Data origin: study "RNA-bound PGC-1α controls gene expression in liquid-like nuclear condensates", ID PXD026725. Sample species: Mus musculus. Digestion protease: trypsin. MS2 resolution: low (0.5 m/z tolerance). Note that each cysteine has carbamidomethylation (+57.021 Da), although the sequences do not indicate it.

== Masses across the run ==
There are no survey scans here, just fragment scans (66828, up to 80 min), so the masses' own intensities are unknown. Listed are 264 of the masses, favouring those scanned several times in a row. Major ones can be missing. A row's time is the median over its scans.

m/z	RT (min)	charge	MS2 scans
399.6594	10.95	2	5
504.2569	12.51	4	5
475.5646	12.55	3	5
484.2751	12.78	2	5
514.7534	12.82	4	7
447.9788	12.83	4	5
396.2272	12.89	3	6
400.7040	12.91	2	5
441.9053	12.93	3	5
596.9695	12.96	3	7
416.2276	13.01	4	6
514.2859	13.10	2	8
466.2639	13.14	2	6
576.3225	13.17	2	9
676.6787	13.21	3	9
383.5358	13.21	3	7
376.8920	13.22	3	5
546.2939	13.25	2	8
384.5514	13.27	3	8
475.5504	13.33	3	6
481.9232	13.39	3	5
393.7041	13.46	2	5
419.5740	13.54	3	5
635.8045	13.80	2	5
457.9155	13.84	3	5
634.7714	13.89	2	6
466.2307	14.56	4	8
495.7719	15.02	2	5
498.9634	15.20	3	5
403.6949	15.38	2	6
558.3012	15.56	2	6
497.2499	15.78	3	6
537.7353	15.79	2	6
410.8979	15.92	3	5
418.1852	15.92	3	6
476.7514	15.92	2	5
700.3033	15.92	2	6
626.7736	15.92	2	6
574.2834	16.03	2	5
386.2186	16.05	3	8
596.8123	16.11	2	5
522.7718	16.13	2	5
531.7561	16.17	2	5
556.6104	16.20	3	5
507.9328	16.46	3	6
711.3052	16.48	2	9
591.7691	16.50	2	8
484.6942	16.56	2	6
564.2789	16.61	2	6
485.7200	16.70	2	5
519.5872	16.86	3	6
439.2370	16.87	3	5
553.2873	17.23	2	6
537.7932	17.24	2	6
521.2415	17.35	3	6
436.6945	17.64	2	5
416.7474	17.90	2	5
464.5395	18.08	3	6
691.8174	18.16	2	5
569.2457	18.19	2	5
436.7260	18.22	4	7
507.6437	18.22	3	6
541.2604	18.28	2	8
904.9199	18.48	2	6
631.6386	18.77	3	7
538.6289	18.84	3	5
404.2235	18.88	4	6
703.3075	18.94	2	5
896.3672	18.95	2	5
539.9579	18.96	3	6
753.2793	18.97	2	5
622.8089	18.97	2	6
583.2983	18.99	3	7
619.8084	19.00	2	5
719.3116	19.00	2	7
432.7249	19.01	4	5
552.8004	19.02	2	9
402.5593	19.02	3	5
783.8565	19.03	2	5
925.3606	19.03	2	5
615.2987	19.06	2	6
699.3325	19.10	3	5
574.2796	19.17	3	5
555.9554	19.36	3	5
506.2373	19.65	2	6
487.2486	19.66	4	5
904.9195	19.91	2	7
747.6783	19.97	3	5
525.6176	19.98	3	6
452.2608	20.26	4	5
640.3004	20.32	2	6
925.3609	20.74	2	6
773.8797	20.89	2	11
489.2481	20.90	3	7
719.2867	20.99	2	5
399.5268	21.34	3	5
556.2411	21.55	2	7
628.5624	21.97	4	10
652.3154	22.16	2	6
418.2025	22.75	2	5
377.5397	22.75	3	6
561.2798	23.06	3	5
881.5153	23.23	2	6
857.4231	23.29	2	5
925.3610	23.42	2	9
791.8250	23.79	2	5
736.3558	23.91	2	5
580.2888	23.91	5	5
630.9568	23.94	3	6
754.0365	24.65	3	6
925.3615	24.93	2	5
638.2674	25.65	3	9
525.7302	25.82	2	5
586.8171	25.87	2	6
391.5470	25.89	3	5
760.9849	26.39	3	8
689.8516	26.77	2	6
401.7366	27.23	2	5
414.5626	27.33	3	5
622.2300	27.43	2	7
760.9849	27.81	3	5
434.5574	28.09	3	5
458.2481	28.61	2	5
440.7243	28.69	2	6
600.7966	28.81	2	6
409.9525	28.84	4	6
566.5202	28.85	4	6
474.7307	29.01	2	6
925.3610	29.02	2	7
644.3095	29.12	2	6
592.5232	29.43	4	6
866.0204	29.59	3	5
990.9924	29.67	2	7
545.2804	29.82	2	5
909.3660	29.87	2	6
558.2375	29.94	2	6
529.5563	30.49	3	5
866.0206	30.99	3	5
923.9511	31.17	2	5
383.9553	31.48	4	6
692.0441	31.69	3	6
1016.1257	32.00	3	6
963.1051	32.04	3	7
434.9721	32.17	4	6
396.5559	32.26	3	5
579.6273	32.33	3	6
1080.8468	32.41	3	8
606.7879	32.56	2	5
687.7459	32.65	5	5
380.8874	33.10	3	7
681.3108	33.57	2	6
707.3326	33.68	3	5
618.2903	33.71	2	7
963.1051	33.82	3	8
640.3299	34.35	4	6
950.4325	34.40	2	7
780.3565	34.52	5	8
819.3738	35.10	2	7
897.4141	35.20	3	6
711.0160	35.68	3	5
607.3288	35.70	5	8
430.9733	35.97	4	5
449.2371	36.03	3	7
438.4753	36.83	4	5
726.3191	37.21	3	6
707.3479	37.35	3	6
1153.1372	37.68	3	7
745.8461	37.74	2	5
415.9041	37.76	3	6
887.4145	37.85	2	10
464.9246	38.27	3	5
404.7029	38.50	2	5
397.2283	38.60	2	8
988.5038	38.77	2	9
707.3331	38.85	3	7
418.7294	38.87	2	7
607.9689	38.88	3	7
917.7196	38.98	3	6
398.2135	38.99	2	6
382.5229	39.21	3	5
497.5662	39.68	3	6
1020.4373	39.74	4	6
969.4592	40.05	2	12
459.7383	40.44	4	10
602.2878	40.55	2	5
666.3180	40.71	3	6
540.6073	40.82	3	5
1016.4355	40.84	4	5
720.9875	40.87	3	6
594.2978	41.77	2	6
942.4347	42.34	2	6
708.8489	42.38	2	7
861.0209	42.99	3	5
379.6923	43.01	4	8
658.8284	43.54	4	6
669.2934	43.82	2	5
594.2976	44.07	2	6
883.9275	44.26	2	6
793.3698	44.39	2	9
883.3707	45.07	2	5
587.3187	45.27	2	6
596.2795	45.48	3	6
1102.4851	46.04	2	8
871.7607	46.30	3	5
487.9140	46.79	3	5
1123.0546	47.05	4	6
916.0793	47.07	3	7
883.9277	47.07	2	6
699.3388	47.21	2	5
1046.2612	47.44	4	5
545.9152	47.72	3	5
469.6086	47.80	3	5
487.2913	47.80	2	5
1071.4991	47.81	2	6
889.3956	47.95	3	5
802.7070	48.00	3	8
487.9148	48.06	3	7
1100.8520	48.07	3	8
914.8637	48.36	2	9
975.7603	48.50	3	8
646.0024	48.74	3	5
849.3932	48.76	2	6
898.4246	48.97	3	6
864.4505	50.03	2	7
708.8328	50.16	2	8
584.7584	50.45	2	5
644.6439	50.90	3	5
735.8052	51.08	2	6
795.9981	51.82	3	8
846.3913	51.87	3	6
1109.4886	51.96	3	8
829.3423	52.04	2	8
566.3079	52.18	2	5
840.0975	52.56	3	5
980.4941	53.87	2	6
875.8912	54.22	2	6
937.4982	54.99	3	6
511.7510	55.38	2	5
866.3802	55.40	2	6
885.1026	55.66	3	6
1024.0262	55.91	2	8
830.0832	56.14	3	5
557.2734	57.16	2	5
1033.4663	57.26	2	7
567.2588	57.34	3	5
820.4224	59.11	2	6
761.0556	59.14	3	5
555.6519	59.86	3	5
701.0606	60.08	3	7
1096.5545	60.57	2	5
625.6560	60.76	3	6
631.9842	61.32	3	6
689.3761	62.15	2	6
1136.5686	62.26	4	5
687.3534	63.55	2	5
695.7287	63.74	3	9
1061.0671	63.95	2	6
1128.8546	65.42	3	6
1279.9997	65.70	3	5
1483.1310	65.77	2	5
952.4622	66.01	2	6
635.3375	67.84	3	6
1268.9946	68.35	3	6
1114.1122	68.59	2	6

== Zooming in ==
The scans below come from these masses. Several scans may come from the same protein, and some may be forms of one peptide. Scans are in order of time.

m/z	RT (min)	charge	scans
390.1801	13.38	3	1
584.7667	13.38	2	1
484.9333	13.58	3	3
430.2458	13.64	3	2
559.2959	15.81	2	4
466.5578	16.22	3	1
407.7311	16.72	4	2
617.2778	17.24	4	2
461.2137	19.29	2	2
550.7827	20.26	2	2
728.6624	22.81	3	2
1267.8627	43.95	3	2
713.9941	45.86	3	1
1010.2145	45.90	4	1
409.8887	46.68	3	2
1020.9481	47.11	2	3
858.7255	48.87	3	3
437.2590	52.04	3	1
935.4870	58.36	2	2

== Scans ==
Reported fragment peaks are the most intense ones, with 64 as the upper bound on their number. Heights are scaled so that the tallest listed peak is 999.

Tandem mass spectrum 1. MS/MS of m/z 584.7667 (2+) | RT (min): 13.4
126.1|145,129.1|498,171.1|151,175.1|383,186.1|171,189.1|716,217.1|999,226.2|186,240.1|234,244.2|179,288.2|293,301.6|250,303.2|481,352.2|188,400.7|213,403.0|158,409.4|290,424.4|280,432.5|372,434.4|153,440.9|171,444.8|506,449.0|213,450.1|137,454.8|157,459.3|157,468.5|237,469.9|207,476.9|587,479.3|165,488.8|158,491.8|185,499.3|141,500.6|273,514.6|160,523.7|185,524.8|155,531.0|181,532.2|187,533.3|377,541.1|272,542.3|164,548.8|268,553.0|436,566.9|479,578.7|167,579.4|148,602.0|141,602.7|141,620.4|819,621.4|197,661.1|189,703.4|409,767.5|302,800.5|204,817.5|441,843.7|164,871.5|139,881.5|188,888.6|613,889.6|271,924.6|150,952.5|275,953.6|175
Best match: SEANM(ox)STEKR (prob. 0.99)
Identified fragments:
126.1|145 (?),129.1|498 (?),171.1|151 (?),175.1|383 (y1),186.1|171 (?),189.1|716 (a2),217.1|999 (b2),226.2|186 (?),240.1|234 (?),244.2|179 (?),288.2|293 (b3),301.6|250 (?),303.2|481 (y2),352.2|188 (?),400.7|213 (?),403.0|158 (?),409.4|290 (?),424.4|280 (?),432.5|372 (y3 or y7-H2O(2+)),434.4|153 (?),440.9|171 (?),444.8|506 (?),449.0|213 (?),450.1|137 (?),454.8|157 (?),459.3|157 (?),468.5|237 (?),469.9|207 (?),476.9|587 (y8(2+)),479.3|165 (?),488.8|158 (?),491.8|185 (?),499.3|141 (?),500.6|273 (?),514.6|160 (?),523.7|185 (?),524.8|155 (?),531.0|181 (?),532.2|187 (b5-NH3),533.3|377 (y4),541.1|272 (?),542.3|164 (?),548.8|268 (?),553.0|436 (?),566.9|479 (?),578.7|167 (?),579.4|148 (?),602.0|141 (?),602.7|141 (?),620.4|819 (y5),621.4|197 (y5 isotope),661.1|189 (?),703.4|409 (?),767.5|302 (y6),800.5|204 (?),817.5|441 (?),843.7|164 (?),871.5|139 (?),881.5|188 (y7),888.6|613 (?),889.6|271 (?),924.6|150 (?),952.5|275 (y8),953.6|175 (y8 isotope)

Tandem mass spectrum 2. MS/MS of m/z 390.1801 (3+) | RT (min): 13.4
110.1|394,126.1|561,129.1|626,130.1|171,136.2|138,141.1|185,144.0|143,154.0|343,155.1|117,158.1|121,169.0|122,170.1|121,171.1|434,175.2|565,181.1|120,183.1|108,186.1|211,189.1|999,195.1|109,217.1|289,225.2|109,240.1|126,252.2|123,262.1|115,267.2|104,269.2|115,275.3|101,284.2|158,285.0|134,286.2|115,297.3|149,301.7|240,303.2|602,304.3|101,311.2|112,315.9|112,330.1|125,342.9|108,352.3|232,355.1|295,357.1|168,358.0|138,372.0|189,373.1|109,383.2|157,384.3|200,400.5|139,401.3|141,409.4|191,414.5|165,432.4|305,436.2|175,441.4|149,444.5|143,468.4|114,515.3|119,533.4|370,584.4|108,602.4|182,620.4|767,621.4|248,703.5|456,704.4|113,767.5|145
The same neutral mass as scan 1, in a different charge state and at about the same time. Shared peaks include scan 1's b2, y1, y2, y4, y5 and y6.
Best match: SEANM(ox)STEKR (prob. 0.99)
Identified fragments:
110.1|394 (?),126.1|561 (?),129.1|626 (?),130.1|171 (?),136.2|138 (?),141.1|185 (?),144.0|143 (?),154.0|343 (?),155.1|117 (?),158.1|121 (y1-NH3),169.0|122 (?),170.1|121 (?),171.1|434 (?),175.2|565 (y1),181.1|120 (?),183.1|108 (?),186.1|211 (?),189.1|999 (a2),195.1|109 (?),217.1|289 (b2),225.2|109 (?),240.1|126 (?),252.2|123 (?),262.1|115 (?),267.2|104 (?),269.2|115 (?),275.3|101 (b5(2+)),284.2|158 (?),285.0|134 (?),286.2|115 (?),297.3|149 (?),301.7|240 (?),303.2|602 (y2),304.3|101 (?),311.2|112 (?),315.9|112 (?),330.1|125 (?),342.9|108 (?),352.3|232 (?),355.1|295 (?),357.1|168 (?),358.0|138 (?),372.0|189 (?),373.1|109 (?),383.2|157 (?),384.3|200 (?),400.5|139 (?),401.3|141 (?),409.4|191 (?),414.5|165 (?),432.4|305 (y3),436.2|175 (?),441.4|149 (y7(2+)),444.5|143 (?),468.4|114 (?),515.3|119 (y4-H2O),533.4|370 (y4),584.4|108 (?),602.4|182 (?),620.4|767 (y5),621.4|248 (y5 isotope),703.5|456 (?),704.4|113 (?),767.5|145 (y6)

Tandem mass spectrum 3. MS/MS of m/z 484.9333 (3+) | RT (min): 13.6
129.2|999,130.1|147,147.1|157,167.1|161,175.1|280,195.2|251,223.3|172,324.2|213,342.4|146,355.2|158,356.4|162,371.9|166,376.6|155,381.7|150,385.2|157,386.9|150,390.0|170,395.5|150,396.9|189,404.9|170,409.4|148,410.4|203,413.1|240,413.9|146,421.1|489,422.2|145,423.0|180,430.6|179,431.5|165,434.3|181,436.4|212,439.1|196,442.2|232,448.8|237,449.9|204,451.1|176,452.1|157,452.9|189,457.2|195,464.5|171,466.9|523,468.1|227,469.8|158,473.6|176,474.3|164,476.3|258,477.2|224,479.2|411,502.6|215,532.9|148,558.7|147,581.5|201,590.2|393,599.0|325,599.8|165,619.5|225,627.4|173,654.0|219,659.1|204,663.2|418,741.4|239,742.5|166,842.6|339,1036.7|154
Best match: KKCGHTNNLRPK (prob. 0.99)
Identified fragments:
129.2|999 (b2(2+) or y1-H2O),130.1|147 (?),147.1|157 (y1),167.1|161 (?),175.1|280 (?),195.2|251 (?),223.3|172 (?),324.2|213 (?),342.4|146 (?),355.2|158 (?),356.4|162 (?),371.9|166 (?),376.6|155 (?),381.7|150 (?),385.2|157 (?),386.9|150 (?),390.0|170 (?),395.5|150 (?),396.9|189 (?),404.9|170 (?),409.4|148 (?),410.4|203 (?),413.1|240 (?),413.9|146 (?),421.1|489 (?),422.2|145 (?),423.0|180 (?),430.6|179 (?),431.5|165 (?),434.3|181 (?),436.4|212 (?),439.1|196 (?),442.2|232 (?),448.8|237 (?),449.9|204 (?),451.1|176 (?),452.1|157 (?),452.9|189 (?),457.2|195 (b4-NH3),464.5|171 (?),466.9|523 (?),468.1|227 (?),469.8|158 (?),473.6|176 (?),474.3|164 (b4),476.3|258 (?),477.2|224 (?),479.2|411 (precursor-H2O(3+)),502.6|215 (?),532.9|148 (?),558.7|147 (?),581.5|201 (?),590.2|393 (?),599.0|325 (y10(2+)),599.8|165 (?),619.5|225 (?),627.4|173 (y5),654.0|219 (b11(2+) or y11-H2O(2+)),659.1|204 (?),663.2|418 (y11(2+)),741.4|239 (y6),742.5|166 (?),842.6|339 (y7),1036.7|154 (y9)

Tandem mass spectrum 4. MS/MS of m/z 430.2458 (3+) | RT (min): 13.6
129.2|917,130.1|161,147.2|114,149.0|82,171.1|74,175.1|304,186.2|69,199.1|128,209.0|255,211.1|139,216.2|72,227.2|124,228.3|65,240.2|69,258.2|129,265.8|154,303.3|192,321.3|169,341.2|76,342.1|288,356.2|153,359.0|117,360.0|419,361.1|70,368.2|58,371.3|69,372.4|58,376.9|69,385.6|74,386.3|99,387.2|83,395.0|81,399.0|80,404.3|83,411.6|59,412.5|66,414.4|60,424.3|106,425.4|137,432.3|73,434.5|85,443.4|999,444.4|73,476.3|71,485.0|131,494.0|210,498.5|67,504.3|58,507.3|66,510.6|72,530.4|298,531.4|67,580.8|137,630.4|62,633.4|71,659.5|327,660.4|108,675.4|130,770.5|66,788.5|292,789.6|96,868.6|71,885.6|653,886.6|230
Best match: QSVSNLEKKQK (prob. 0.99)
Identified fragments:
129.2|917 (y1-H2O),130.1|161 (?),147.2|114 (y1),149.0|82 (?),171.1|74 (?),175.1|304 (?),186.2|69 (?),199.1|128 (b2-NH3),209.0|255 (?),211.1|139 (?),216.2|72 (b2),227.2|124 (?),228.3|65 (?),240.2|69 (?),258.2|129 (y2-NH3),265.8|154 (?),303.3|192 (?),321.3|169 (?),341.2|76 (?),342.1|288 (?),356.2|153 (?),359.0|117 (?),360.0|419 (?),361.1|70 (?),368.2|58 (?),371.3|69 (?),372.4|58 (?),376.9|69 (?),385.6|74 (?),386.3|99 (y3-NH3),387.2|83 (?),395.0|81 (?),399.0|80 (?),404.3|83 (?),411.6|59 (?),412.5|66 (?),414.4|60 (?),424.3|106 (precursor-H2O(3+)),425.4|137 (?),432.3|73 (?),434.5|85 (?),443.4|999 (b8(2+)),444.4|73 (?),476.3|71 (?),485.0|131 (?),494.0|210 (?),498.5|67 (?),504.3|58 (?),507.3|66 (?),510.6|72 (?),530.4|298 (?),531.4|67 (?),580.8|137 (y10(2+)),630.4|62 (?),633.4|71 (?),659.5|327 (?),660.4|108 (?),675.4|130 (?),770.5|66 (?),788.5|292 (?),789.6|96 (?),868.6|71 (?),885.6|653 (?),886.6|230 (?)

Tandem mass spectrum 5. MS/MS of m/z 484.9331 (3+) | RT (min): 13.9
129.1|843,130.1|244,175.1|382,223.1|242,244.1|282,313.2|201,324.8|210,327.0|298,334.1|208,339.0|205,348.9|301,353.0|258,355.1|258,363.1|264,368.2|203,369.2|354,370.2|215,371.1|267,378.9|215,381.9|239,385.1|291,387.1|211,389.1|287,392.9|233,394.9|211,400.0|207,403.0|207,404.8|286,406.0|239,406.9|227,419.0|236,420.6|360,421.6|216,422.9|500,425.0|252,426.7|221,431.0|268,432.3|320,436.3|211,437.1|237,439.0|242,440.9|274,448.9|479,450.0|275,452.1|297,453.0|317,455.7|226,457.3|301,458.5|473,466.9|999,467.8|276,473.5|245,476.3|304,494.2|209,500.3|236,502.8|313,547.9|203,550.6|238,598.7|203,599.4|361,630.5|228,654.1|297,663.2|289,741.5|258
The same precursor as scan 3 and at about the same time. Recurring here: scan 3's y6, y10(2+) and y11(2+).
Best match: KKCGHTNNLRPK (prob. 0.98)
Identified fragments:
129.1|843 (y1-H2O or b2(2+)),130.1|244 (?),175.1|382 (?),223.1|242 (?),244.1|282 (y2),313.2|201 (?),324.8|210 (?),327.0|298 (?),334.1|208 (?),339.0|205 (?),348.9|301 (?),353.0|258 (?),355.1|258 (?),363.1|264 (?),368.2|203 (?),369.2|354 (?),370.2|215 (?),371.1|267 (?),378.9|215 (?),381.9|239 (?),385.1|291 (?),387.1|211 (?),389.1|287 (?),392.9|233 (?),394.9|211 (?),400.0|207 (?),403.0|207 (?),404.8|286 (?),406.0|239 (?),406.9|227 (?),419.0|236 (?),420.6|360 (?),421.6|216 (?),422.9|500 (?),425.0|252 (?),426.7|221 (?),431.0|268 (?),432.3|320 (?),436.3|211 (?),437.1|237 (?),439.0|242 (?),440.9|274 (?),448.9|479 (?),450.0|275 (?),452.1|297 (?),453.0|317 (?),455.7|226 (?),457.3|301 (?),458.5|473 (?),466.9|999 (?),467.8|276 (?),473.5|245 (?),476.3|304 (?),494.2|209 (?),500.3|236 (?),502.8|313 (?),547.9|203 (?),550.6|238 (?),598.7|203 (y10(2+)),599.4|361 (?),630.5|228 (?),654.1|297 (?),663.2|289 (y11(2+)),741.5|258 (y6)

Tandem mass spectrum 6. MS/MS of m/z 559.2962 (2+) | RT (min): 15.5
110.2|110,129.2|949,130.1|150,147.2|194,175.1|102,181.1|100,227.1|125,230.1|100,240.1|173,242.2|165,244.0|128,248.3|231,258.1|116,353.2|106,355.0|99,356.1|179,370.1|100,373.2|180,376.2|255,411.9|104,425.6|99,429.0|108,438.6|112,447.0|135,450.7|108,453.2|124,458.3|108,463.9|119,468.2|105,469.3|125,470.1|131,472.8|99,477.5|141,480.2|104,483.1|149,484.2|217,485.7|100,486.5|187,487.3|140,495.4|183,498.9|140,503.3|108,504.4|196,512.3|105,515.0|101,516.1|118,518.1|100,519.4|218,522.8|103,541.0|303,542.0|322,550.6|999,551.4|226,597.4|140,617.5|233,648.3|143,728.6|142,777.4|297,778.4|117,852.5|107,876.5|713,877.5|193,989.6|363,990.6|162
Best match: QDEQLQKTK (prob. 0.99)
Identified fragments:
110.2|110 (?),129.2|949 (y1-H2O),130.1|150 (?),147.2|194 (y1),175.1|102 (?),181.1|100 (?),227.1|125 (b2-NH3),230.1|100 (?),240.1|173 (?),242.2|165 (?),244.0|128 (?),248.3|231 (y2),258.1|116 (?),353.2|106 (?),355.0|99 (?),356.1|179 (b3-NH3),370.1|100 (?),373.2|180 (b3),376.2|255 (y3),411.9|104 (?),425.6|99 (?),429.0|108 (?),438.6|112 (?),447.0|135 (?),450.7|108 (?),453.2|124 (?),458.3|108 (?),463.9|119 (?),468.2|105 (?),469.3|125 (?),470.1|131 (?),472.8|99 (?),477.5|141 (?),480.2|104 (?),483.1|149 (?),484.2|217 (b4-NH3),485.7|100 (?),486.5|187 (?),487.3|140 (?),495.4|183 (y8(2+)),498.9|140 (?),503.3|108 (?),504.4|196 (y4),512.3|105 (?),515.0|101 (?),516.1|118 (?),518.1|100 (?),519.4|218 (?),522.8|103 (?),541.0|303 (?),542.0|322 (?),550.6|999 (precursor-H2O(2+)),551.4|226 (?),597.4|140 (?),617.5|233 (y5),648.3|143 (?),728.6|142 (?),777.4|297 (?),778.4|117 (?),852.5|107 (b7-H2O),876.5|713 (?),877.5|193 (?),989.6|363 (y8),990.6|162 (y8 isotope)

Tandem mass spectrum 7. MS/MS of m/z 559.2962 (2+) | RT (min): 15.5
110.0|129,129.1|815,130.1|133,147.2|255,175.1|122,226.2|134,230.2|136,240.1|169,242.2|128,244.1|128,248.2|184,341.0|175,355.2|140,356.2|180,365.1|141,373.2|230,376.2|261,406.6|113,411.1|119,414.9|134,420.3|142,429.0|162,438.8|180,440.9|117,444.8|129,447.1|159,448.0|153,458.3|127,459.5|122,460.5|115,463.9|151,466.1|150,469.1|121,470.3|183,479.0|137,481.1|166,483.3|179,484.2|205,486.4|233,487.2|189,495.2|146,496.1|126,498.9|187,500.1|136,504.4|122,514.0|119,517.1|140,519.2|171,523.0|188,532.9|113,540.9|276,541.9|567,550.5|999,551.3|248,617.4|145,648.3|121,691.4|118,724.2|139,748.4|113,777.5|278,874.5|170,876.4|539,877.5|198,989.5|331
The same precursor as scan 6 and at about the same time. The peaks in common include scan 6's y1, y2, y3, y4, y5 and y8.
Best match: QDEQLQKTK (prob. 0.99)
Identified fragments:
110.0|129 (?),129.1|815 (y1-H2O),130.1|133 (?),147.2|255 (y1),175.1|122 (?),226.2|134 (b2-H2O),230.2|136 (y2-H2O),240.1|169 (?),242.2|128 (?),244.1|128 (b2),248.2|184 (y2),341.0|175 (?),355.2|140 (?),356.2|180 (b3-NH3),365.1|141 (?),373.2|230 (b3 or y6(2+)),376.2|261 (y3),406.6|113 (?),411.1|119 (?),414.9|134 (?),420.3|142 (?),429.0|162 (?),438.8|180 (?),440.9|117 (?),444.8|129 (?),447.1|159 (?),448.0|153 (?),458.3|127 (?),459.5|122 (?),460.5|115 (?),463.9|151 (?),466.1|150 (?),469.1|121 (?),470.3|183 (?),479.0|137 (?),481.1|166 (?),483.3|179 (b4-H2O),484.2|205 (b4-NH3),486.4|233 (?),487.2|189 (?),495.2|146 (?),496.1|126 (?),498.9|187 (?),500.1|136 (?),504.4|122 (y4),514.0|119 (?),517.1|140 (?),519.2|171 (?),523.0|188 (?),532.9|113 (?),540.9|276 (?),541.9|567 (?),550.5|999 (precursor-H2O(2+)),551.3|248 (?),617.4|145 (y5),648.3|121 (?),691.4|118 (?),724.2|139 (b6-H2O),748.4|113 (?),777.5|278 (?),874.5|170 (y7),876.4|539 (?),877.5|198 (?),989.5|331 (y8)

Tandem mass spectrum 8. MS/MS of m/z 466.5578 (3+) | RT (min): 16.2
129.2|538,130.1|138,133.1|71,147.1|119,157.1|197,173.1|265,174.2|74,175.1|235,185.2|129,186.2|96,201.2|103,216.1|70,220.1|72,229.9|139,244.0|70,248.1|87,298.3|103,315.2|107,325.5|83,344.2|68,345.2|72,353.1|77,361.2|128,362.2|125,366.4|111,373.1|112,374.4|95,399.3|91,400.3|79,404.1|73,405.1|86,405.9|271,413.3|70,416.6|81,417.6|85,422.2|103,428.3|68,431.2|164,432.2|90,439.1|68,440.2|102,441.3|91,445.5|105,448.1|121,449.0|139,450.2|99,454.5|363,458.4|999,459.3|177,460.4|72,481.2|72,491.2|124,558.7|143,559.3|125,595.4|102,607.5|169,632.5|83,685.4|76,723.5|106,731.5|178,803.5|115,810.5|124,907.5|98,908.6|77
Best match: CSKDPSGAHPSVR (prob. 0.99)
Identified fragments:
129.2|538 (?),130.1|138 (?),133.1|71 (a1),147.1|119 (?),157.1|197 (y1-H2O),173.1|265 (?),174.2|74 (?),175.1|235 (y1),185.2|129 (?),186.2|96 (?),201.2|103 (?),216.1|70 (?),220.1|72 (a2),229.9|139 (?),244.0|70 (?),248.1|87 (b2),298.3|103 (y5(2+)),315.2|107 (?),325.5|83 (?),344.2|68 (y3-NH3),345.2|72 (?),353.1|77 (?),361.2|128 (y3),362.2|125 (?),366.4|111 (?),373.1|112 (?),374.4|95 (?),399.3|91 (?),400.3|79 (?),404.1|73 (?),405.1|86 (?),405.9|271 (y8(2+)),413.3|70 (?),416.6|81 (?),417.6|85 (?),422.2|103 (?),428.3|68 (?),431.2|164 (?),432.2|90 (?),439.1|68 (?),440.2|102 (y4-H2O),441.3|91 (?),445.5|105 (?),448.1|121 (?),449.0|139 (?),450.2|99 (?),454.5|363 (y9(2+)),458.4|999 (y4),459.3|177 (y4 isotope),460.4|72 (?),481.2|72 (?),491.2|124 (b4),558.7|143 (?),559.3|125 (?),595.4|102 (y5),607.5|169 (?),632.5|83 (?),685.4|76 (?),723.5|106 (y7),731.5|178 (?),803.5|115 (b8),810.5|124 (y8),907.5|98 (y9),908.6|77 (?)

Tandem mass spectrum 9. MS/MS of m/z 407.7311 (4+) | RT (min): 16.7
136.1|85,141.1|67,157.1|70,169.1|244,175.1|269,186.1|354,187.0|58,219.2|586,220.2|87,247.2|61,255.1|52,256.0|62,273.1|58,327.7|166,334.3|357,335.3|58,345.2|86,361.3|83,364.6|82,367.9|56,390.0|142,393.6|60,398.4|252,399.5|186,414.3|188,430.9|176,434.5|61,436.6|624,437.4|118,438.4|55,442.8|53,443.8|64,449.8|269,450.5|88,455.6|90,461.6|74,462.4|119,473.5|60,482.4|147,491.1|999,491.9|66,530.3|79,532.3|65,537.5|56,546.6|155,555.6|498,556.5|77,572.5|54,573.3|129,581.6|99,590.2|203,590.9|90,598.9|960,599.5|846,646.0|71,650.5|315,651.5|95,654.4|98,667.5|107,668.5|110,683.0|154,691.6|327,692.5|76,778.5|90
Best match: FVGQSEGKKPRPAAR (prob. 0.99)
Identified fragments:
136.1|85 (?),141.1|67 (?),157.1|70 (y1-H2O),169.1|244 (?),175.1|269 (y1),186.1|354 (?),187.0|58 (?),219.2|586 (a2),220.2|87 (?),247.2|61 (b2),255.1|52 (?),256.0|62 (?),273.1|58 (?),327.7|166 (y9(3+)),334.3|357 (y6(2+)),335.3|58 (?),345.2|86 (?),361.3|83 (?),364.6|82 (?),367.9|56 (?),390.0|142 (?),393.6|60 (?),398.4|252 (y7(2+)),399.5|186 (?),414.3|188 (y4),430.9|176 (?),434.5|61 (?),436.6|624 (?),437.4|118 (?),438.4|55 (?),442.8|53 (?),443.8|64 (?),449.8|269 (?),450.5|88 (?),455.6|90 (?),461.6|74 (?),462.4|119 (y8(2+)),473.5|60 (?),482.4|147 (?),491.1|999 (y9(2+)),491.9|66 (?),530.3|79 (?),532.3|65 (?),537.5|56 (?),546.6|155 (?),555.6|498 (y10(2+)),556.5|77 (?),572.5|54 (?),573.3|129 (?),581.6|99 (?),590.2|203 (?),590.9|90 (?),598.9|960 (y11(2+)),599.5|846 (?),646.0|71 (?),650.5|315 (?),651.5|95 (?),654.4|98 (?),667.5|107 (y6),668.5|110 (?),683.0|154 (?),691.6|327 (y13(2+)),692.5|76 (?),778.5|90 (?)

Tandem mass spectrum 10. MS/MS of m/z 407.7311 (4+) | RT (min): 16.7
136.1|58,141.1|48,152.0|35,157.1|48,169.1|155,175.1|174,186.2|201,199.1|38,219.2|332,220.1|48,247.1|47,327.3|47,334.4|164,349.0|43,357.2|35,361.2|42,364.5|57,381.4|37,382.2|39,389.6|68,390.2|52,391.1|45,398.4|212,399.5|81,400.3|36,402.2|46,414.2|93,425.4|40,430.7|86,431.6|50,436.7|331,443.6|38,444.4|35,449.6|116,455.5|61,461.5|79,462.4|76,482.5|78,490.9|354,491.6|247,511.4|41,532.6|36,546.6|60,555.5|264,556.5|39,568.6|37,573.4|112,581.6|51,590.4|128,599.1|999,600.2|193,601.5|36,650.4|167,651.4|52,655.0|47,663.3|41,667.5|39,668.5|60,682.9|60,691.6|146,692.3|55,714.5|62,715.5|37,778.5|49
The same precursor as scan 9 and at about the same time. Recurring here: that scan's y4, y6, y6(2+), y7(2+), y9(2+), y10(2+), y11(2+) and y13(2+).
Best match: FVGQSEGKKPRPAAR (prob. 0.99)
Identified fragments:
136.1|58 (?),141.1|48 (?),152.0|35 (?),157.1|48 (?),169.1|155 (?),175.1|174 (y1),186.2|201 (?),199.1|38 (?),219.2|332 (a2),220.1|48 (?),247.1|47 (b2),327.3|47 (?),334.4|164 (y6(2+)),349.0|43 (?),357.2|35 (?),361.2|42 (?),364.5|57 (?),381.4|37 (?),382.2|39 (?),389.6|68 (?),390.2|52 (?),391.1|45 (?),398.4|212 (y7(2+)),399.5|81 (?),400.3|36 (?),402.2|46 (?),414.2|93 (y4),425.4|40 (?),430.7|86 (?),431.6|50 (?),436.7|331 (?),443.6|38 (?),444.4|35 (?),449.6|116 (?),455.5|61 (?),461.5|79 (?),462.4|76 (?),482.5|78 (?),490.9|354 (y9(2+)),491.6|247 (?),511.4|41 (?),532.6|36 (?),546.6|60 (?),555.5|264 (y10(2+)),556.5|39 (?),568.6|37 (?),573.4|112 (?),581.6|51 (?),590.4|128 (?),599.1|999 (y11(2+)),600.2|193 (?),601.5|36 (?),650.4|167 (y6-NH3),651.4|52 (y6-NH3 isotope),655.0|47 (?),663.3|41 (?),667.5|39 (y6),668.5|60 (?),682.9|60 (?),691.6|146 (y13(2+)),692.3|55 (?),714.5|62 (?),715.5|37 (?),778.5|49 (?)

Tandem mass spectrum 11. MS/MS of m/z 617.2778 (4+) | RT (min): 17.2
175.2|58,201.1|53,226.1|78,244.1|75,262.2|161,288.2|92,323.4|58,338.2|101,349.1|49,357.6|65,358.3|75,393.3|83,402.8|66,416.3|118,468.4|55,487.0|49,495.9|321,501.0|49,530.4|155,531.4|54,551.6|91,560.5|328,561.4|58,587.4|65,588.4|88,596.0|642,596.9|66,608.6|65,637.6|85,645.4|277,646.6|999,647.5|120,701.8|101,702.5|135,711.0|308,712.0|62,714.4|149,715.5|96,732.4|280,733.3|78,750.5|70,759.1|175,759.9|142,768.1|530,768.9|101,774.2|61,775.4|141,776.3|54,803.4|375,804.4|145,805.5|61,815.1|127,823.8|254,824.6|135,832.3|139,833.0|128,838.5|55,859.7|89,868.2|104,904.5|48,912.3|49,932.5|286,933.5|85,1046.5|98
Best match: INGFPNAFWGWGGEDDDLWNR (prob. 0.90)
Identified fragments:
175.2|58 (y1),201.1|53 (?),226.1|78 (?),244.1|75 (?),262.2|161 (?),288.2|92 (?),323.4|58 (?),338.2|101 (?),349.1|49 (?),357.6|65 (?),358.3|75 (?),393.3|83 (?),402.8|66 (?),416.3|118 (?),468.4|55 (?),487.0|49 (?),495.9|321 (?),501.0|49 (?),530.4|155 (?),531.4|54 (?),551.6|91 (?),560.5|328 (y9(2+)),561.4|58 (?),587.4|65 (?),588.4|88 (y4),596.0|642 (?),596.9|66 (?),608.6|65 (?),637.6|85 (?),645.4|277 (?),646.6|999 (?),647.5|120 (?),701.8|101 (?),702.5|135 (?),711.0|308 (?),712.0|62 (?),714.4|149 (b7),715.5|96 (?),732.4|280 (?),733.3|78 (?),750.5|70 (?),759.1|175 (?),759.9|142 (?),768.1|530 (?),768.9|101 (?),774.2|61 (?),775.4|141 (?),776.3|54 (?),803.4|375 (y13(2+)),804.4|145 (?),805.5|61 (?),815.1|127 (?),823.8|254 (?),824.6|135 (?),832.3|139 (?),833.0|128 (?),838.5|55 (?),859.7|89 (?),868.2|104 (?),904.5|48 (?),912.3|49 (y15(2+)),932.5|286 (?),933.5|85 (?),1046.5|98 (?)

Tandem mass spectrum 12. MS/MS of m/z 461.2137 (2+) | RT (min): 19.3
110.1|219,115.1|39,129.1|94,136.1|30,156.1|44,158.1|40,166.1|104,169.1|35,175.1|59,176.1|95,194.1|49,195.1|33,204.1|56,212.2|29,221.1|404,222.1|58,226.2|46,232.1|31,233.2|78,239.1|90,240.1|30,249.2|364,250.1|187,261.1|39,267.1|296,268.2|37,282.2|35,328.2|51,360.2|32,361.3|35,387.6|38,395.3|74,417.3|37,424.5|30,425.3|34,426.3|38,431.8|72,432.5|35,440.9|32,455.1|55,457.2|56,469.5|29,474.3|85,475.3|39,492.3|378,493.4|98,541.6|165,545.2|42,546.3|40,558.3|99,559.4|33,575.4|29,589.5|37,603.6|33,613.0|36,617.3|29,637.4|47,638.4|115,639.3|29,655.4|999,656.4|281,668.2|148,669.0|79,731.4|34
Best match: EHPYGRY (prob. 0.40)
Identified fragments:
110.1|219 (immonium H),115.1|39 (?),129.1|94 (?),136.1|30 (immonium Y),156.1|44 (?),158.1|40 (?),166.1|104 (?),169.1|35 (?),175.1|59 (?),176.1|95 (?),194.1|49 (?),195.1|33 (?),204.1|56 (?),212.2|29 (?),221.1|404 (?),222.1|58 (?),226.2|46 (?),232.1|31 (?),233.2|78 (?),239.1|90 (a2),240.1|30 (?),249.2|364 (b2-H2O),250.1|187 (?),261.1|39 (?),267.1|296 (b2),268.2|37 (?),282.2|35 (?),328.2|51 (?),360.2|32 (?),361.3|35 (?),387.6|38 (?),395.3|74 (y3),417.3|37 (?),424.5|30 (?),425.3|34 (?),426.3|38 (?),431.8|72 (?),432.5|35 (?),440.9|32 (?),455.1|55 (?),457.2|56 (?),469.5|29 (?),474.3|85 (?),475.3|39 (?),492.3|378 (?),493.4|98 (?),541.6|165 (?),545.2|42 (?),546.3|40 (?),558.3|99 (y4),559.4|33 (y4 isotope),575.4|29 (?),589.5|37 (?),603.6|33 (?),613.0|36 (?),617.3|29 (?),637.4|47 (?),638.4|115 (y5-NH3),639.3|29 (y5-NH3 isotope),655.4|999 (y5),656.4|281 (y5 isotope),668.2|148 (?),669.0|79 (?),731.4|34 (?)

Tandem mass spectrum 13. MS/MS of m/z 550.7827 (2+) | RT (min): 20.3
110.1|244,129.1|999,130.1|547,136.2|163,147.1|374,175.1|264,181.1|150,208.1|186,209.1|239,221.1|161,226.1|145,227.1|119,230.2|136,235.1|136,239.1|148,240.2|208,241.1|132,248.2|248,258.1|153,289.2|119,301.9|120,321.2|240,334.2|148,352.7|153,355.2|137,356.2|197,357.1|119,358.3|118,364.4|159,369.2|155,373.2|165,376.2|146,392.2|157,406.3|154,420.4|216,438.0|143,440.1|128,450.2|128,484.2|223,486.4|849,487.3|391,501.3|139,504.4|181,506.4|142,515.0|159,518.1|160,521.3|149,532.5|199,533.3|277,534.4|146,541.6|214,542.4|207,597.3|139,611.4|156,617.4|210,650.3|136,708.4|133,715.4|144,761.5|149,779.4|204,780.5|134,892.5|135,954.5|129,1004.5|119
Relative to scan 6, the neutral mass is about 17.03 Da lighter. Shared peaks include that scan's y1, y2, y3, y4 and y5. Moved by the same mass: that scan's b3 to 356.2.
Best match: (pyro)-QDEQLQKTK (prob. 0.99)
Identified fragments:
110.1|244 (?),129.1|999 (y1-H2O),130.1|547 (?),136.2|163 (?),147.1|374 (y1),175.1|264 (?),181.1|150 (?),208.1|186 (?),209.1|239 (b2-H2O),221.1|161 (?),226.1|145 (?),227.1|119 (b2),230.2|136 (y2-H2O),235.1|136 (?),239.1|148 (?),240.2|208 (?),241.1|132 (?),248.2|248 (y2),258.1|153 (?),289.2|119 (?),301.9|120 (?),321.2|240 (?),334.2|148 (?),352.7|153 (?),355.2|137 (?),356.2|197 (b3),357.1|119 (?),358.3|118 (?),364.4|159 (?),369.2|155 (?),373.2|165 (y6(2+)),376.2|146 (y3),392.2|157 (?),406.3|154 (?),420.4|216 (?),438.0|143 (?),440.1|128 (?),450.2|128 (?),484.2|223 (b4),486.4|849 (y8-H2O(2+) or y4-H2O),487.3|391 (?),501.3|139 (?),504.4|181 (y4),506.4|142 (?),515.0|159 (?),518.1|160 (?),521.3|149 (?),532.5|199 (?),533.3|277 (?),534.4|146 (?),541.6|214 (?),542.4|207 (?),597.3|139 (b5),611.4|156 (?),617.4|210 (y5),650.3|136 (?),708.4|133 (?),715.4|144 (?),761.5|149 (?),779.4|204 (?),780.5|134 (?),892.5|135 (?),954.5|129 (b8),1004.5|119 (?)

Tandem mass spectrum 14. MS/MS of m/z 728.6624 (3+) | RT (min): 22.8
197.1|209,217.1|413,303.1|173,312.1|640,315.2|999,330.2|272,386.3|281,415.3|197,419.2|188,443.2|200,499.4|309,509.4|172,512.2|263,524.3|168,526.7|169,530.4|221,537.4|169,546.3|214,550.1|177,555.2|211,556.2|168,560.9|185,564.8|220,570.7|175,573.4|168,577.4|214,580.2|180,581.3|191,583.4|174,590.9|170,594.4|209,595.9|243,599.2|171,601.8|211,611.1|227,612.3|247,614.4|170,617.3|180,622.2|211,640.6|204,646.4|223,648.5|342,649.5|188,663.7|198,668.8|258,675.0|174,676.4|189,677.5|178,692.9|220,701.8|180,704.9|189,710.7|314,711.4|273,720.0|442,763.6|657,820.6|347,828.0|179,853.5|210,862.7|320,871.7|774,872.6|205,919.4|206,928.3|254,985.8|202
Best match: (ac)-ATDISESSGADCKGDTKNSAK (prob. 0.99)
Identified fragments:
197.1|209 (?),217.1|413 (?),303.1|173 (?),312.1|640 (?),315.2|999 (?),330.2|272 (b3),386.3|281 (?),415.3|197 (?),419.2|188 (y4),443.2|200 (?),499.4|309 (?),509.4|172 (?),512.2|263 (?),524.3|168 (?),526.7|169 (?),530.4|221 (?),537.4|169 (?),546.3|214 (?),550.1|177 (?),555.2|211 (y10(2+)),556.2|168 (?),560.9|185 (?),564.8|220 (?),570.7|175 (?),573.4|168 (?),577.4|214 (?),580.2|180 (?),581.3|191 (?),583.4|174 (?),590.9|170 (?),594.4|209 (?),595.9|243 (?),599.2|171 (?),601.8|211 (?),611.1|227 (?),612.3|247 (y11(2+)),614.4|170 (?),617.3|180 (?),622.2|211 (?),640.6|204 (?),646.4|223 (?),648.5|342 (y6),649.5|188 (y6 isotope),663.7|198 (?),668.8|258 (?),675.0|174 (?),676.4|189 (y13(2+)),677.5|178 (?),692.9|220 (?),701.8|180 (?),704.9|189 (?),710.7|314 (?),711.4|273 (?),720.0|442 (y14(2+)),763.6|657 (y15(2+) or y7),820.6|347 (y8),828.0|179 (y16(2+)),853.5|210 (?),862.7|320 (?),871.7|774 (y17(2+)),872.6|205 (?),919.4|206 (?),928.3|254 (y18(2+)),985.8|202 (y19(2+))

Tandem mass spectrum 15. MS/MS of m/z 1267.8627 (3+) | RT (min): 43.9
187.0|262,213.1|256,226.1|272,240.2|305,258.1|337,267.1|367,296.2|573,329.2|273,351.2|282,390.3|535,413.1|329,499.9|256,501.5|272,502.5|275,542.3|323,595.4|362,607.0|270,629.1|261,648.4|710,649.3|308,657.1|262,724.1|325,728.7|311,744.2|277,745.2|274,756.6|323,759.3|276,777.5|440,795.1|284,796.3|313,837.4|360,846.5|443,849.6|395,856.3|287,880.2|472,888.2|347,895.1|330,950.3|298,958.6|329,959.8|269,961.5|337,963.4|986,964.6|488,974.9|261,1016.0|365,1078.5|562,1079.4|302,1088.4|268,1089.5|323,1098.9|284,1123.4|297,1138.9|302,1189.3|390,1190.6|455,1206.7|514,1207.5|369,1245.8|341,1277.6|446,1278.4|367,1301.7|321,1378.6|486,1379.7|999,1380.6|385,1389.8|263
Best match: EKEDIESQETEAQEGEDDTFLTAQDGEEEENEK (prob. 0.99)
Identified fragments:
187.0|262 (?),213.1|256 (?),226.1|272 (?),240.2|305 (b2-H2O),258.1|337 (?),267.1|367 (?),296.2|573 (?),329.2|273 (?),351.2|282 (?),390.3|535 (y3),413.1|329 (?),499.9|256 (?),501.5|272 (?),502.5|275 (?),542.3|323 (?),595.4|362 (b10(2+)),607.0|270 (?),629.1|261 (?),648.4|710 (y5),649.3|308 (y5 isotope),657.1|262 (?),724.1|325 (?),728.7|311 (?),744.2|277 (?),745.2|274 (?),756.6|323 (?),759.3|276 (y6-H2O or b13(2+)),777.5|440 (y6),795.1|284 (?),796.3|313 (?),837.4|360 (?),846.5|443 (?),849.6|395 (?),856.3|287 (?),880.2|472 (?),888.2|347 (?),895.1|330 (?),950.3|298 (?),958.6|329 (?),959.8|269 (?),961.5|337 (?),963.4|986 (y8),964.6|488 (y8 isotope),974.9|261 (b17(2+)),1016.0|365 (?),1078.5|562 (y9),1079.4|302 (y9 isotope),1088.4|268 (b9),1089.5|323 (?),1098.9|284 (?),1123.4|297 (?),1138.9|302 (?),1189.3|390 (?),1190.6|455 (?),1206.7|514 (y10),1207.5|369 (?),1245.8|341 (?),1277.6|446 (y11),1278.4|367 (y11 isotope),1301.7|321 (?),1378.6|486 (y12),1379.7|999 (?),1380.6|385 (?),1389.8|263 (b12)

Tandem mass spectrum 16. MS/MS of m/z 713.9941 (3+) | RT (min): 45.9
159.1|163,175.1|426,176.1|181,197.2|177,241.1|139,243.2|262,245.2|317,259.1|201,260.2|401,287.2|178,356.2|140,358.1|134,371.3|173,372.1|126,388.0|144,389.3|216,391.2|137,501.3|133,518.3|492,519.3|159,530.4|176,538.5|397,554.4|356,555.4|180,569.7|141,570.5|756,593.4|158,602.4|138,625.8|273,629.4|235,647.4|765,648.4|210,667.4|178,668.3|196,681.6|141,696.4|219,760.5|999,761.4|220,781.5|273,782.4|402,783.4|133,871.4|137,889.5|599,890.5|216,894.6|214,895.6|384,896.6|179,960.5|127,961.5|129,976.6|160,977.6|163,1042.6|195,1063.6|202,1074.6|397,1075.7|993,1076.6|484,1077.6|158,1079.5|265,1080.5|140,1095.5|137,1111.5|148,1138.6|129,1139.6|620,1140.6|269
Best match: none found

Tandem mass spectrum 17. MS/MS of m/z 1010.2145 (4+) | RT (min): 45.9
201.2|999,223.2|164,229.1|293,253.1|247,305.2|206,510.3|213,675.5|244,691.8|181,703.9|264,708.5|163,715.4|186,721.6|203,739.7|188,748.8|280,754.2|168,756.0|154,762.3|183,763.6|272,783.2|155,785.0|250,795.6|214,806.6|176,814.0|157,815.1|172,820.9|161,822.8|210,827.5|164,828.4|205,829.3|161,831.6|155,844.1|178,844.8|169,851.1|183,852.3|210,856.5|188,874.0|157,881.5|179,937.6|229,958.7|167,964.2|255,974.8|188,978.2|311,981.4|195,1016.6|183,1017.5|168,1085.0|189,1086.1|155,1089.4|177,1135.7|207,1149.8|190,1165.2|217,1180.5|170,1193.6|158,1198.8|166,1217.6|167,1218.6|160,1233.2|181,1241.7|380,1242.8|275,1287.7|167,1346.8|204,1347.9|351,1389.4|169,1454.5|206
Best match: DIAGSGDGTQEVSKPLPSEGSLAEADHTAHEEMEANATGK isolated at M+1 (prob. 0.90)
Identified fragments:
201.2|999 (a2),223.2|164 (?),229.1|293 (b2),253.1|247 (?),305.2|206 (y3),510.3|213 (?),675.5|244 (?),691.8|181 (?),703.9|264 (?),708.5|163 (?),715.4|186 (?),721.6|203 (?),739.7|188 (?),748.8|280 (?),754.2|168 (?),756.0|154 (?),762.3|183 (?),763.6|272 (y14(2+)),783.2|155 (?),785.0|250 (?),795.6|214 (?),806.6|176 (?),814.0|157 (?),815.1|172 (?),820.9|161 (y15(2+)),822.8|210 (?),827.5|164 (?),828.4|205 (?),829.3|161 (?),831.6|155 (?),844.1|178 (?),844.8|169 (?),851.1|183 (?),852.3|210 (?),856.5|188 (y16(2+)),874.0|157 (?),881.5|179 (?),937.6|229 (?),958.7|167 (?),964.2|255 (?),974.8|188 (?),978.2|311 (?),981.4|195 (?),1016.6|183 (?),1017.5|168 (?),1085.0|189 (y21(2+)),1086.1|155 (?),1089.4|177 (?),1135.7|207 (?),1149.8|190 (y22(2+)),1165.2|217 (?),1180.5|170 (?),1193.6|158 (?),1198.8|166 (?),1217.6|167 (b13),1218.6|160 (b13 isotope),1233.2|181 (?),1241.7|380 (y24(2+)),1242.8|275 (?),1287.7|167 (y12),1346.8|204 (y26(2+)),1347.9|351 (?),1389.4|169 (?),1454.5|206 (y28(2+))

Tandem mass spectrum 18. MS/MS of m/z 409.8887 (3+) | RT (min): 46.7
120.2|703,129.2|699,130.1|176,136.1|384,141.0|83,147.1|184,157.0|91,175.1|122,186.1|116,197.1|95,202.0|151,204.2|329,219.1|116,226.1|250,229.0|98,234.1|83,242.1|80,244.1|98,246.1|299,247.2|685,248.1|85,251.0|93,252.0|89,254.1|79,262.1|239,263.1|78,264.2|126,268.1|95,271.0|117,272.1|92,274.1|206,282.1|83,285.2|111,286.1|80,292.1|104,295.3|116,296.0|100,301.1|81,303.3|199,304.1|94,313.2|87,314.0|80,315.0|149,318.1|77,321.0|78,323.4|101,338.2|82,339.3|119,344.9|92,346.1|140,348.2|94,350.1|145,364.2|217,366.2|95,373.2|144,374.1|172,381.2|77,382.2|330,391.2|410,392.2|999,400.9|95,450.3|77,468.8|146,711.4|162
Best match: QYPKFNFVGK (prob. 0.99)
Identified fragments:
120.2|703 (immonium F),129.2|699 (y1-H2O),130.1|176 (?),136.1|384 (immonium Y),141.0|83 (?),147.1|184 (y1),157.0|91 (?),175.1|122 (?),186.1|116 (?),197.1|95 (?),202.0|151 (?),204.2|329 (y2),219.1|116 (?),226.1|250 (?),229.0|98 (?),234.1|83 (?),242.1|80 (?),244.1|98 (?),246.1|299 (?),247.2|685 (?),248.1|85 (?),251.0|93 (?),252.0|89 (?),254.1|79 (?),262.1|239 (?),263.1|78 (?),264.2|126 (a2),268.1|95 (?),271.0|117 (?),272.1|92 (?),274.1|206 (?),282.1|83 (?),285.2|111 (y3-H2O),286.1|80 (?),292.1|104 (b2),295.3|116 (?),296.0|100 (?),301.1|81 (?),303.3|199 (y3),304.1|94 (?),313.2|87 (?),314.0|80 (?),315.0|149 (?),318.1|77 (?),321.0|78 (?),323.4|101 (?),338.2|82 (?),339.3|119 (?),344.9|92 (?),346.1|140 (?),348.2|94 (?),350.1|145 (?),364.2|217 (?),366.2|95 (?),373.2|144 (?),374.1|172 (?),381.2|77 (?),382.2|330 (?),391.2|410 (?),392.2|999 (?),400.9|95 (?),450.3|77 (y4),468.8|146 (y8(2+)),711.4|162 (y6)

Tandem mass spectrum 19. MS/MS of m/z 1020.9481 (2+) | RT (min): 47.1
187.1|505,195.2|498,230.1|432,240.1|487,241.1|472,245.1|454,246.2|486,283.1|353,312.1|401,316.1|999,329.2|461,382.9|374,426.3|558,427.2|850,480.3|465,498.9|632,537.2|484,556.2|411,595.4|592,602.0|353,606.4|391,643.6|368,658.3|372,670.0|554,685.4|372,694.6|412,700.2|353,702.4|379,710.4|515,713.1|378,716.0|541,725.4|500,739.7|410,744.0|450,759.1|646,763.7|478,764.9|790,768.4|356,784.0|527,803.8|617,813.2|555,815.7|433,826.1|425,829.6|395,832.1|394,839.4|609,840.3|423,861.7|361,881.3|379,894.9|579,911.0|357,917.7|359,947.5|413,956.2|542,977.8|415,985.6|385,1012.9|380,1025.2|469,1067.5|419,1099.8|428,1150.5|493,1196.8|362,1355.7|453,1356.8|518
Best match: QEADELSGDASVEDDSFVK (prob. 0.99)
Identified fragments:
187.1|505 (?),195.2|498 (?),230.1|432 (a2),240.1|487 (?),241.1|472 (?),245.1|454 (?),246.2|486 (y2),283.1|353 (?),312.1|401 (b3-NH3),316.1|999 (?),329.2|461 (b3),382.9|374 (?),426.3|558 (b4-H2O),427.2|850 (b4-NH3),480.3|465 (y4),498.9|632 (?),537.2|484 (?),556.2|411 (?),595.4|592 (y5),602.0|353 (?),606.4|391 (y11(2+)),643.6|368 (?),658.3|372 (?),670.0|554 (?),685.4|372 (?),694.6|412 (?),700.2|353 (?),702.4|379 (?),710.4|515 (y6),713.1|378 (?),716.0|541 (?),725.4|500 (?),739.7|410 (?),744.0|450 (?),759.1|646 (?),763.7|478 (?),764.9|790 (?),768.4|356 (?),784.0|527 (?),803.8|617 (?),813.2|555 (?),815.7|433 (?),826.1|425 (?),829.6|395 (?),832.1|394 (?),839.4|609 (y7),840.3|423 (y7 isotope),861.7|361 (?),881.3|379 (?),894.9|579 (?),911.0|357 (?),917.7|359 (?),947.5|413 (?),956.2|542 (?),977.8|415 (?),985.6|385 (?),1012.9|380 (?),1025.2|469 (?),1067.5|419 (?),1099.8|428 (?),1150.5|493 (?),1196.8|362 (?),1355.7|453 (y13),1356.8|518 (?)

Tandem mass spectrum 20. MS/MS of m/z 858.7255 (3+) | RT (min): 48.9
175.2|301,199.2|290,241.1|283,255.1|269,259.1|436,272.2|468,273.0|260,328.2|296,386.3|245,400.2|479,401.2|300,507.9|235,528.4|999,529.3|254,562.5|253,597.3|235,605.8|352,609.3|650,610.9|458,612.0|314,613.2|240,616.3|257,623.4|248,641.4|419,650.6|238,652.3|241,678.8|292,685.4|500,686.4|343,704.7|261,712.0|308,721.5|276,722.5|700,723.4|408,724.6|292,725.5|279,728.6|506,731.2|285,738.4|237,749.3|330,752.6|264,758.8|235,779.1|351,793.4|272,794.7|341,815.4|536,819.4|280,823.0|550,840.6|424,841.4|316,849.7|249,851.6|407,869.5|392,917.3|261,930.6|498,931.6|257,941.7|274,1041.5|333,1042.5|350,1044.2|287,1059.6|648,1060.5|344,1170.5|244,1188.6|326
Best match: ALSHAELFGDESEEEDSSLGAGAPR (prob. 0.99)
Identified fragments:
175.2|301 (y1),199.2|290 (?),241.1|283 (?),255.1|269 (?),259.1|436 (?),272.2|468 (y2 or b3),273.0|260 (?),328.2|296 (?),386.3|245 (?),400.2|479 (y4),401.2|300 (?),507.9|235 (?),528.4|999 (y6),529.3|254 (y6 isotope),562.5|253 (?),597.3|235 (?),605.8|352 (?),609.3|650 (b6),610.9|458 (?),612.0|314 (?),613.2|240 (?),616.3|257 (?),623.4|248 (y7-H2O),641.4|419 (y7),650.6|238 (y13-H2O(2+)),652.3|241 (?),678.8|292 (?),685.4|500 (?),686.4|343 (?),704.7|261 (?),712.0|308 (?),721.5|276 (?),722.5|700 (b7),723.4|408 (b7 isotope),724.6|292 (?),725.5|279 (?),728.6|506 (y8),731.2|285 (?),738.4|237 (?),749.3|330 (?),752.6|264 (?),758.8|235 (?),779.1|351 (?),793.4|272 (?),794.7|341 (?),815.4|536 (y9),819.4|280 (?),823.0|550 (b15(2+)),840.6|424 (?),841.4|316 (?),849.7|249 (?),851.6|407 (?),869.5|392 (b8),917.3|261 (?),930.6|498 (y10),931.6|257 (y10 isotope),941.7|274 (?),1041.5|333 (b10),1042.5|350 (?),1044.2|287 (?),1059.6|648 (y11),1060.5|344 (y11 isotope),1170.5|244 (b11),1188.6|326 (y12)

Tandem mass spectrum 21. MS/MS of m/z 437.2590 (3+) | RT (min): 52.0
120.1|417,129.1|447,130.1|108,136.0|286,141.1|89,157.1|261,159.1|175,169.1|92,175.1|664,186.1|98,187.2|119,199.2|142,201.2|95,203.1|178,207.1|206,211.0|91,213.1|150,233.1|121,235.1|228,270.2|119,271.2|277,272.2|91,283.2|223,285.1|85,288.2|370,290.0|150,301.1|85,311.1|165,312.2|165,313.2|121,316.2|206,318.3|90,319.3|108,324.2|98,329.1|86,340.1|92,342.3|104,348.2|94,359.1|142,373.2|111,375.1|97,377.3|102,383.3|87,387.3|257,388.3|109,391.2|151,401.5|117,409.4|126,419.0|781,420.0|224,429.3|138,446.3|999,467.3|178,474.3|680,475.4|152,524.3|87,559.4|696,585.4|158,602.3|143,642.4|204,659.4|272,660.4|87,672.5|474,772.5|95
Best match: VKYFLGQSVLR (prob. 0.99)
Identified fragments:
120.1|417 (immonium F),129.1|447 (?),130.1|108 (?),136.0|286 (immonium Y),141.1|89 (?),157.1|261 (y1-H2O),159.1|175 (?),169.1|92 (?),175.1|664 (y1),186.1|98 (?),187.2|119 (?),199.2|142 (?),201.2|95 (?),203.1|178 (?),207.1|206 (?),211.0|91 (?),213.1|150 (?),233.1|121 (?),235.1|228 (?),270.2|119 (?),271.2|277 (y2-NH3),272.2|91 (?),283.2|223 (?),285.1|85 (?),288.2|370 (y2),290.0|150 (?),301.1|85 (?),311.1|165 (?),312.2|165 (?),313.2|121 (?),316.2|206 (?),318.3|90 (?),319.3|108 (?),324.2|98 (?),329.1|86 (?),340.1|92 (?),342.3|104 (?),348.2|94 (?),359.1|142 (?),373.2|111 (b3-H2O),375.1|97 (?),377.3|102 (?),383.3|87 (?),387.3|257 (y3),388.3|109 (?),391.2|151 (b3),401.5|117 (?),409.4|126 (?),419.0|781 (b7(2+)),420.0|224 (?),429.3|138 (?),446.3|999 (?),467.3|178 (?),474.3|680 (y4),475.4|152 (y4 isotope),524.3|87 (?),559.4|696 (b10-H2O(2+)),585.4|158 (?),602.3|143 (y5),642.4|204 (?),659.4|272 (y6),660.4|87 (y6 isotope),672.5|474 (?),772.5|95 (y7)

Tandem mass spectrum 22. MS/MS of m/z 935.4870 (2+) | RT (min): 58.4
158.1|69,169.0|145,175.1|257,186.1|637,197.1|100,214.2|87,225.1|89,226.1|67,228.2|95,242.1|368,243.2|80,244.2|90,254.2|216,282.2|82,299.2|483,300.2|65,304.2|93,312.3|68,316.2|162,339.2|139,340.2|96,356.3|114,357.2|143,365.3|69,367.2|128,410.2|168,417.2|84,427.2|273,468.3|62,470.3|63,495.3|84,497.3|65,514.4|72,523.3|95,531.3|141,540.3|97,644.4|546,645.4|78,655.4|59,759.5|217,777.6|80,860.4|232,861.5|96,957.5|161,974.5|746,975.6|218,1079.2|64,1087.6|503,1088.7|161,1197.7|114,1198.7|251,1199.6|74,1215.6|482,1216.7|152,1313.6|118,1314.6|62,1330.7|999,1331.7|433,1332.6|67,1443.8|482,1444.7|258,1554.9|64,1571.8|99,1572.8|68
Best match: ANLQIDQINTDLNLER (prob. 0.99)
Identified fragments:
158.1|69 (?),169.0|145 (b2-NH3),175.1|257 (y1),186.1|637 (b2),197.1|100 (?),214.2|87 (?),225.1|89 (?),226.1|67 (?),228.2|95 (?),242.1|368 (?),243.2|80 (?),244.2|90 (?),254.2|216 (?),282.2|82 (b3-NH3),299.2|483 (b3),300.2|65 (?),304.2|93 (y2),312.3|68 (?),316.2|162 (?),339.2|139 (?),340.2|96 (?),356.3|114 (?),357.2|143 (?),365.3|69 (?),367.2|128 (?),410.2|168 (b4-NH3),417.2|84 (y3),427.2|273 (b4),468.3|62 (?),470.3|63 (?),495.3|84 (?),497.3|65 (?),514.4|72 (y4-NH3),523.3|95 (b5-NH3),531.3|141 (y4),540.3|97 (b5),644.4|546 (y5),645.4|78 (y5 isotope),655.4|59 (b6),759.5|217 (y6),777.6|80 (y13-H2O(2+)),860.4|232 (y7),861.5|96 (y7 isotope),957.5|161 (y8-NH3),974.5|746 (y8),975.6|218 (y8 isotope),1079.2|64 (?),1087.6|503 (y9),1088.7|161 (y9 isotope),1197.7|114 (y10-H2O),1198.7|251 (y10-NH3 or a11),1199.6|74 (?),1215.6|482 (y10),1216.7|152 (y10 isotope),1313.6|118 (y11-NH3),1314.6|62 (y11-NH3 isotope),1330.7|999 (y11),1331.7|433 (y11 isotope),1332.6|67 (?),1443.8|482 (y12),1444.7|258 (y12 isotope),1554.9|64 (y13-NH3),1571.8|99 (y13),1572.8|68 (y13 isotope)

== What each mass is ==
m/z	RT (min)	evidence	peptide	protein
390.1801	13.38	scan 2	SEANM(ox)STEKR	Sltm
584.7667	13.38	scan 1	SEANM(ox)STEKR	Sltm
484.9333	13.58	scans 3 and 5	KKCGHTNNLRPK	Uba52
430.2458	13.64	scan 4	QSVSNLEKKQK	Myh9
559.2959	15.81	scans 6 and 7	QDEQLQKTK	Clta
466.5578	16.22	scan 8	CSKDPSGAHPSVR	Khdrbs1
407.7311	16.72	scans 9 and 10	FVGQSEGKKPRPAAR	Sltm
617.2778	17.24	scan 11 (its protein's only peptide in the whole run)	INGFPNAFWGWGGEDDDLWNR	B4galt5 (or a close relative) (rests on one peptide)
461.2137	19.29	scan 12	EHPYGRY (only a guess)	Khdrbs1 (or a close relative), if the peptide is right
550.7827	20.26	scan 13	(pyro)-QDEQLQKTK	Clta
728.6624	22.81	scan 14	(ac)-ATDISESSGADCKGDTKNSAK	Denr
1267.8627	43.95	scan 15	EKEDIESQETEAQEGEDDTFLTAQDGEEEENEK	Sltm
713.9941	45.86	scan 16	not assigned	-
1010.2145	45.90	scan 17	DIAGSGDGTQEVSKPLPSEGSLAEADHTAHEEMEANATGK isolated at M+1	Sltm
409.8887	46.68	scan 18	QYPKFNFVGK	Khdrbs1 (or a close relative)
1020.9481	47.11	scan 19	QEADELSGDASVEDDSFVK	Sltm
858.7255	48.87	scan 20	ALSHAELFGDESEEEDSSLGAGAPR	Rexo1
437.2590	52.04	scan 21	VKYFLGQSVLR	Prelid1
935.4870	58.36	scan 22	ANLQIDQINTDLNLER	Myh9

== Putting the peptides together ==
- Scans 1, 2, 9, 10, 15, 17 and 19: 5 peptides of SAFB-like transcription modulator (Sltm, Q8CH25). These scans cover residues 87-105, 164-236, 793-807 and 882-891 of its 1031 residues.
- Scans 4 and 22: 2 peptides of Myosin-9 (Myh9, Q8VDD5). These scans cover residues 1434-1444 and 1755-1770 of its 1960 residues.
- Scans 8 and 18: 2 peptides of KH domain-containing, RNA-binding, signal transduction-associated protein 1 (Khdrbs1, Q60749). These scans cover residues 19-31 and 166-175 of its 443 residues. 1 of the peptides could also come from a close relative. Scan 12 may belong here too.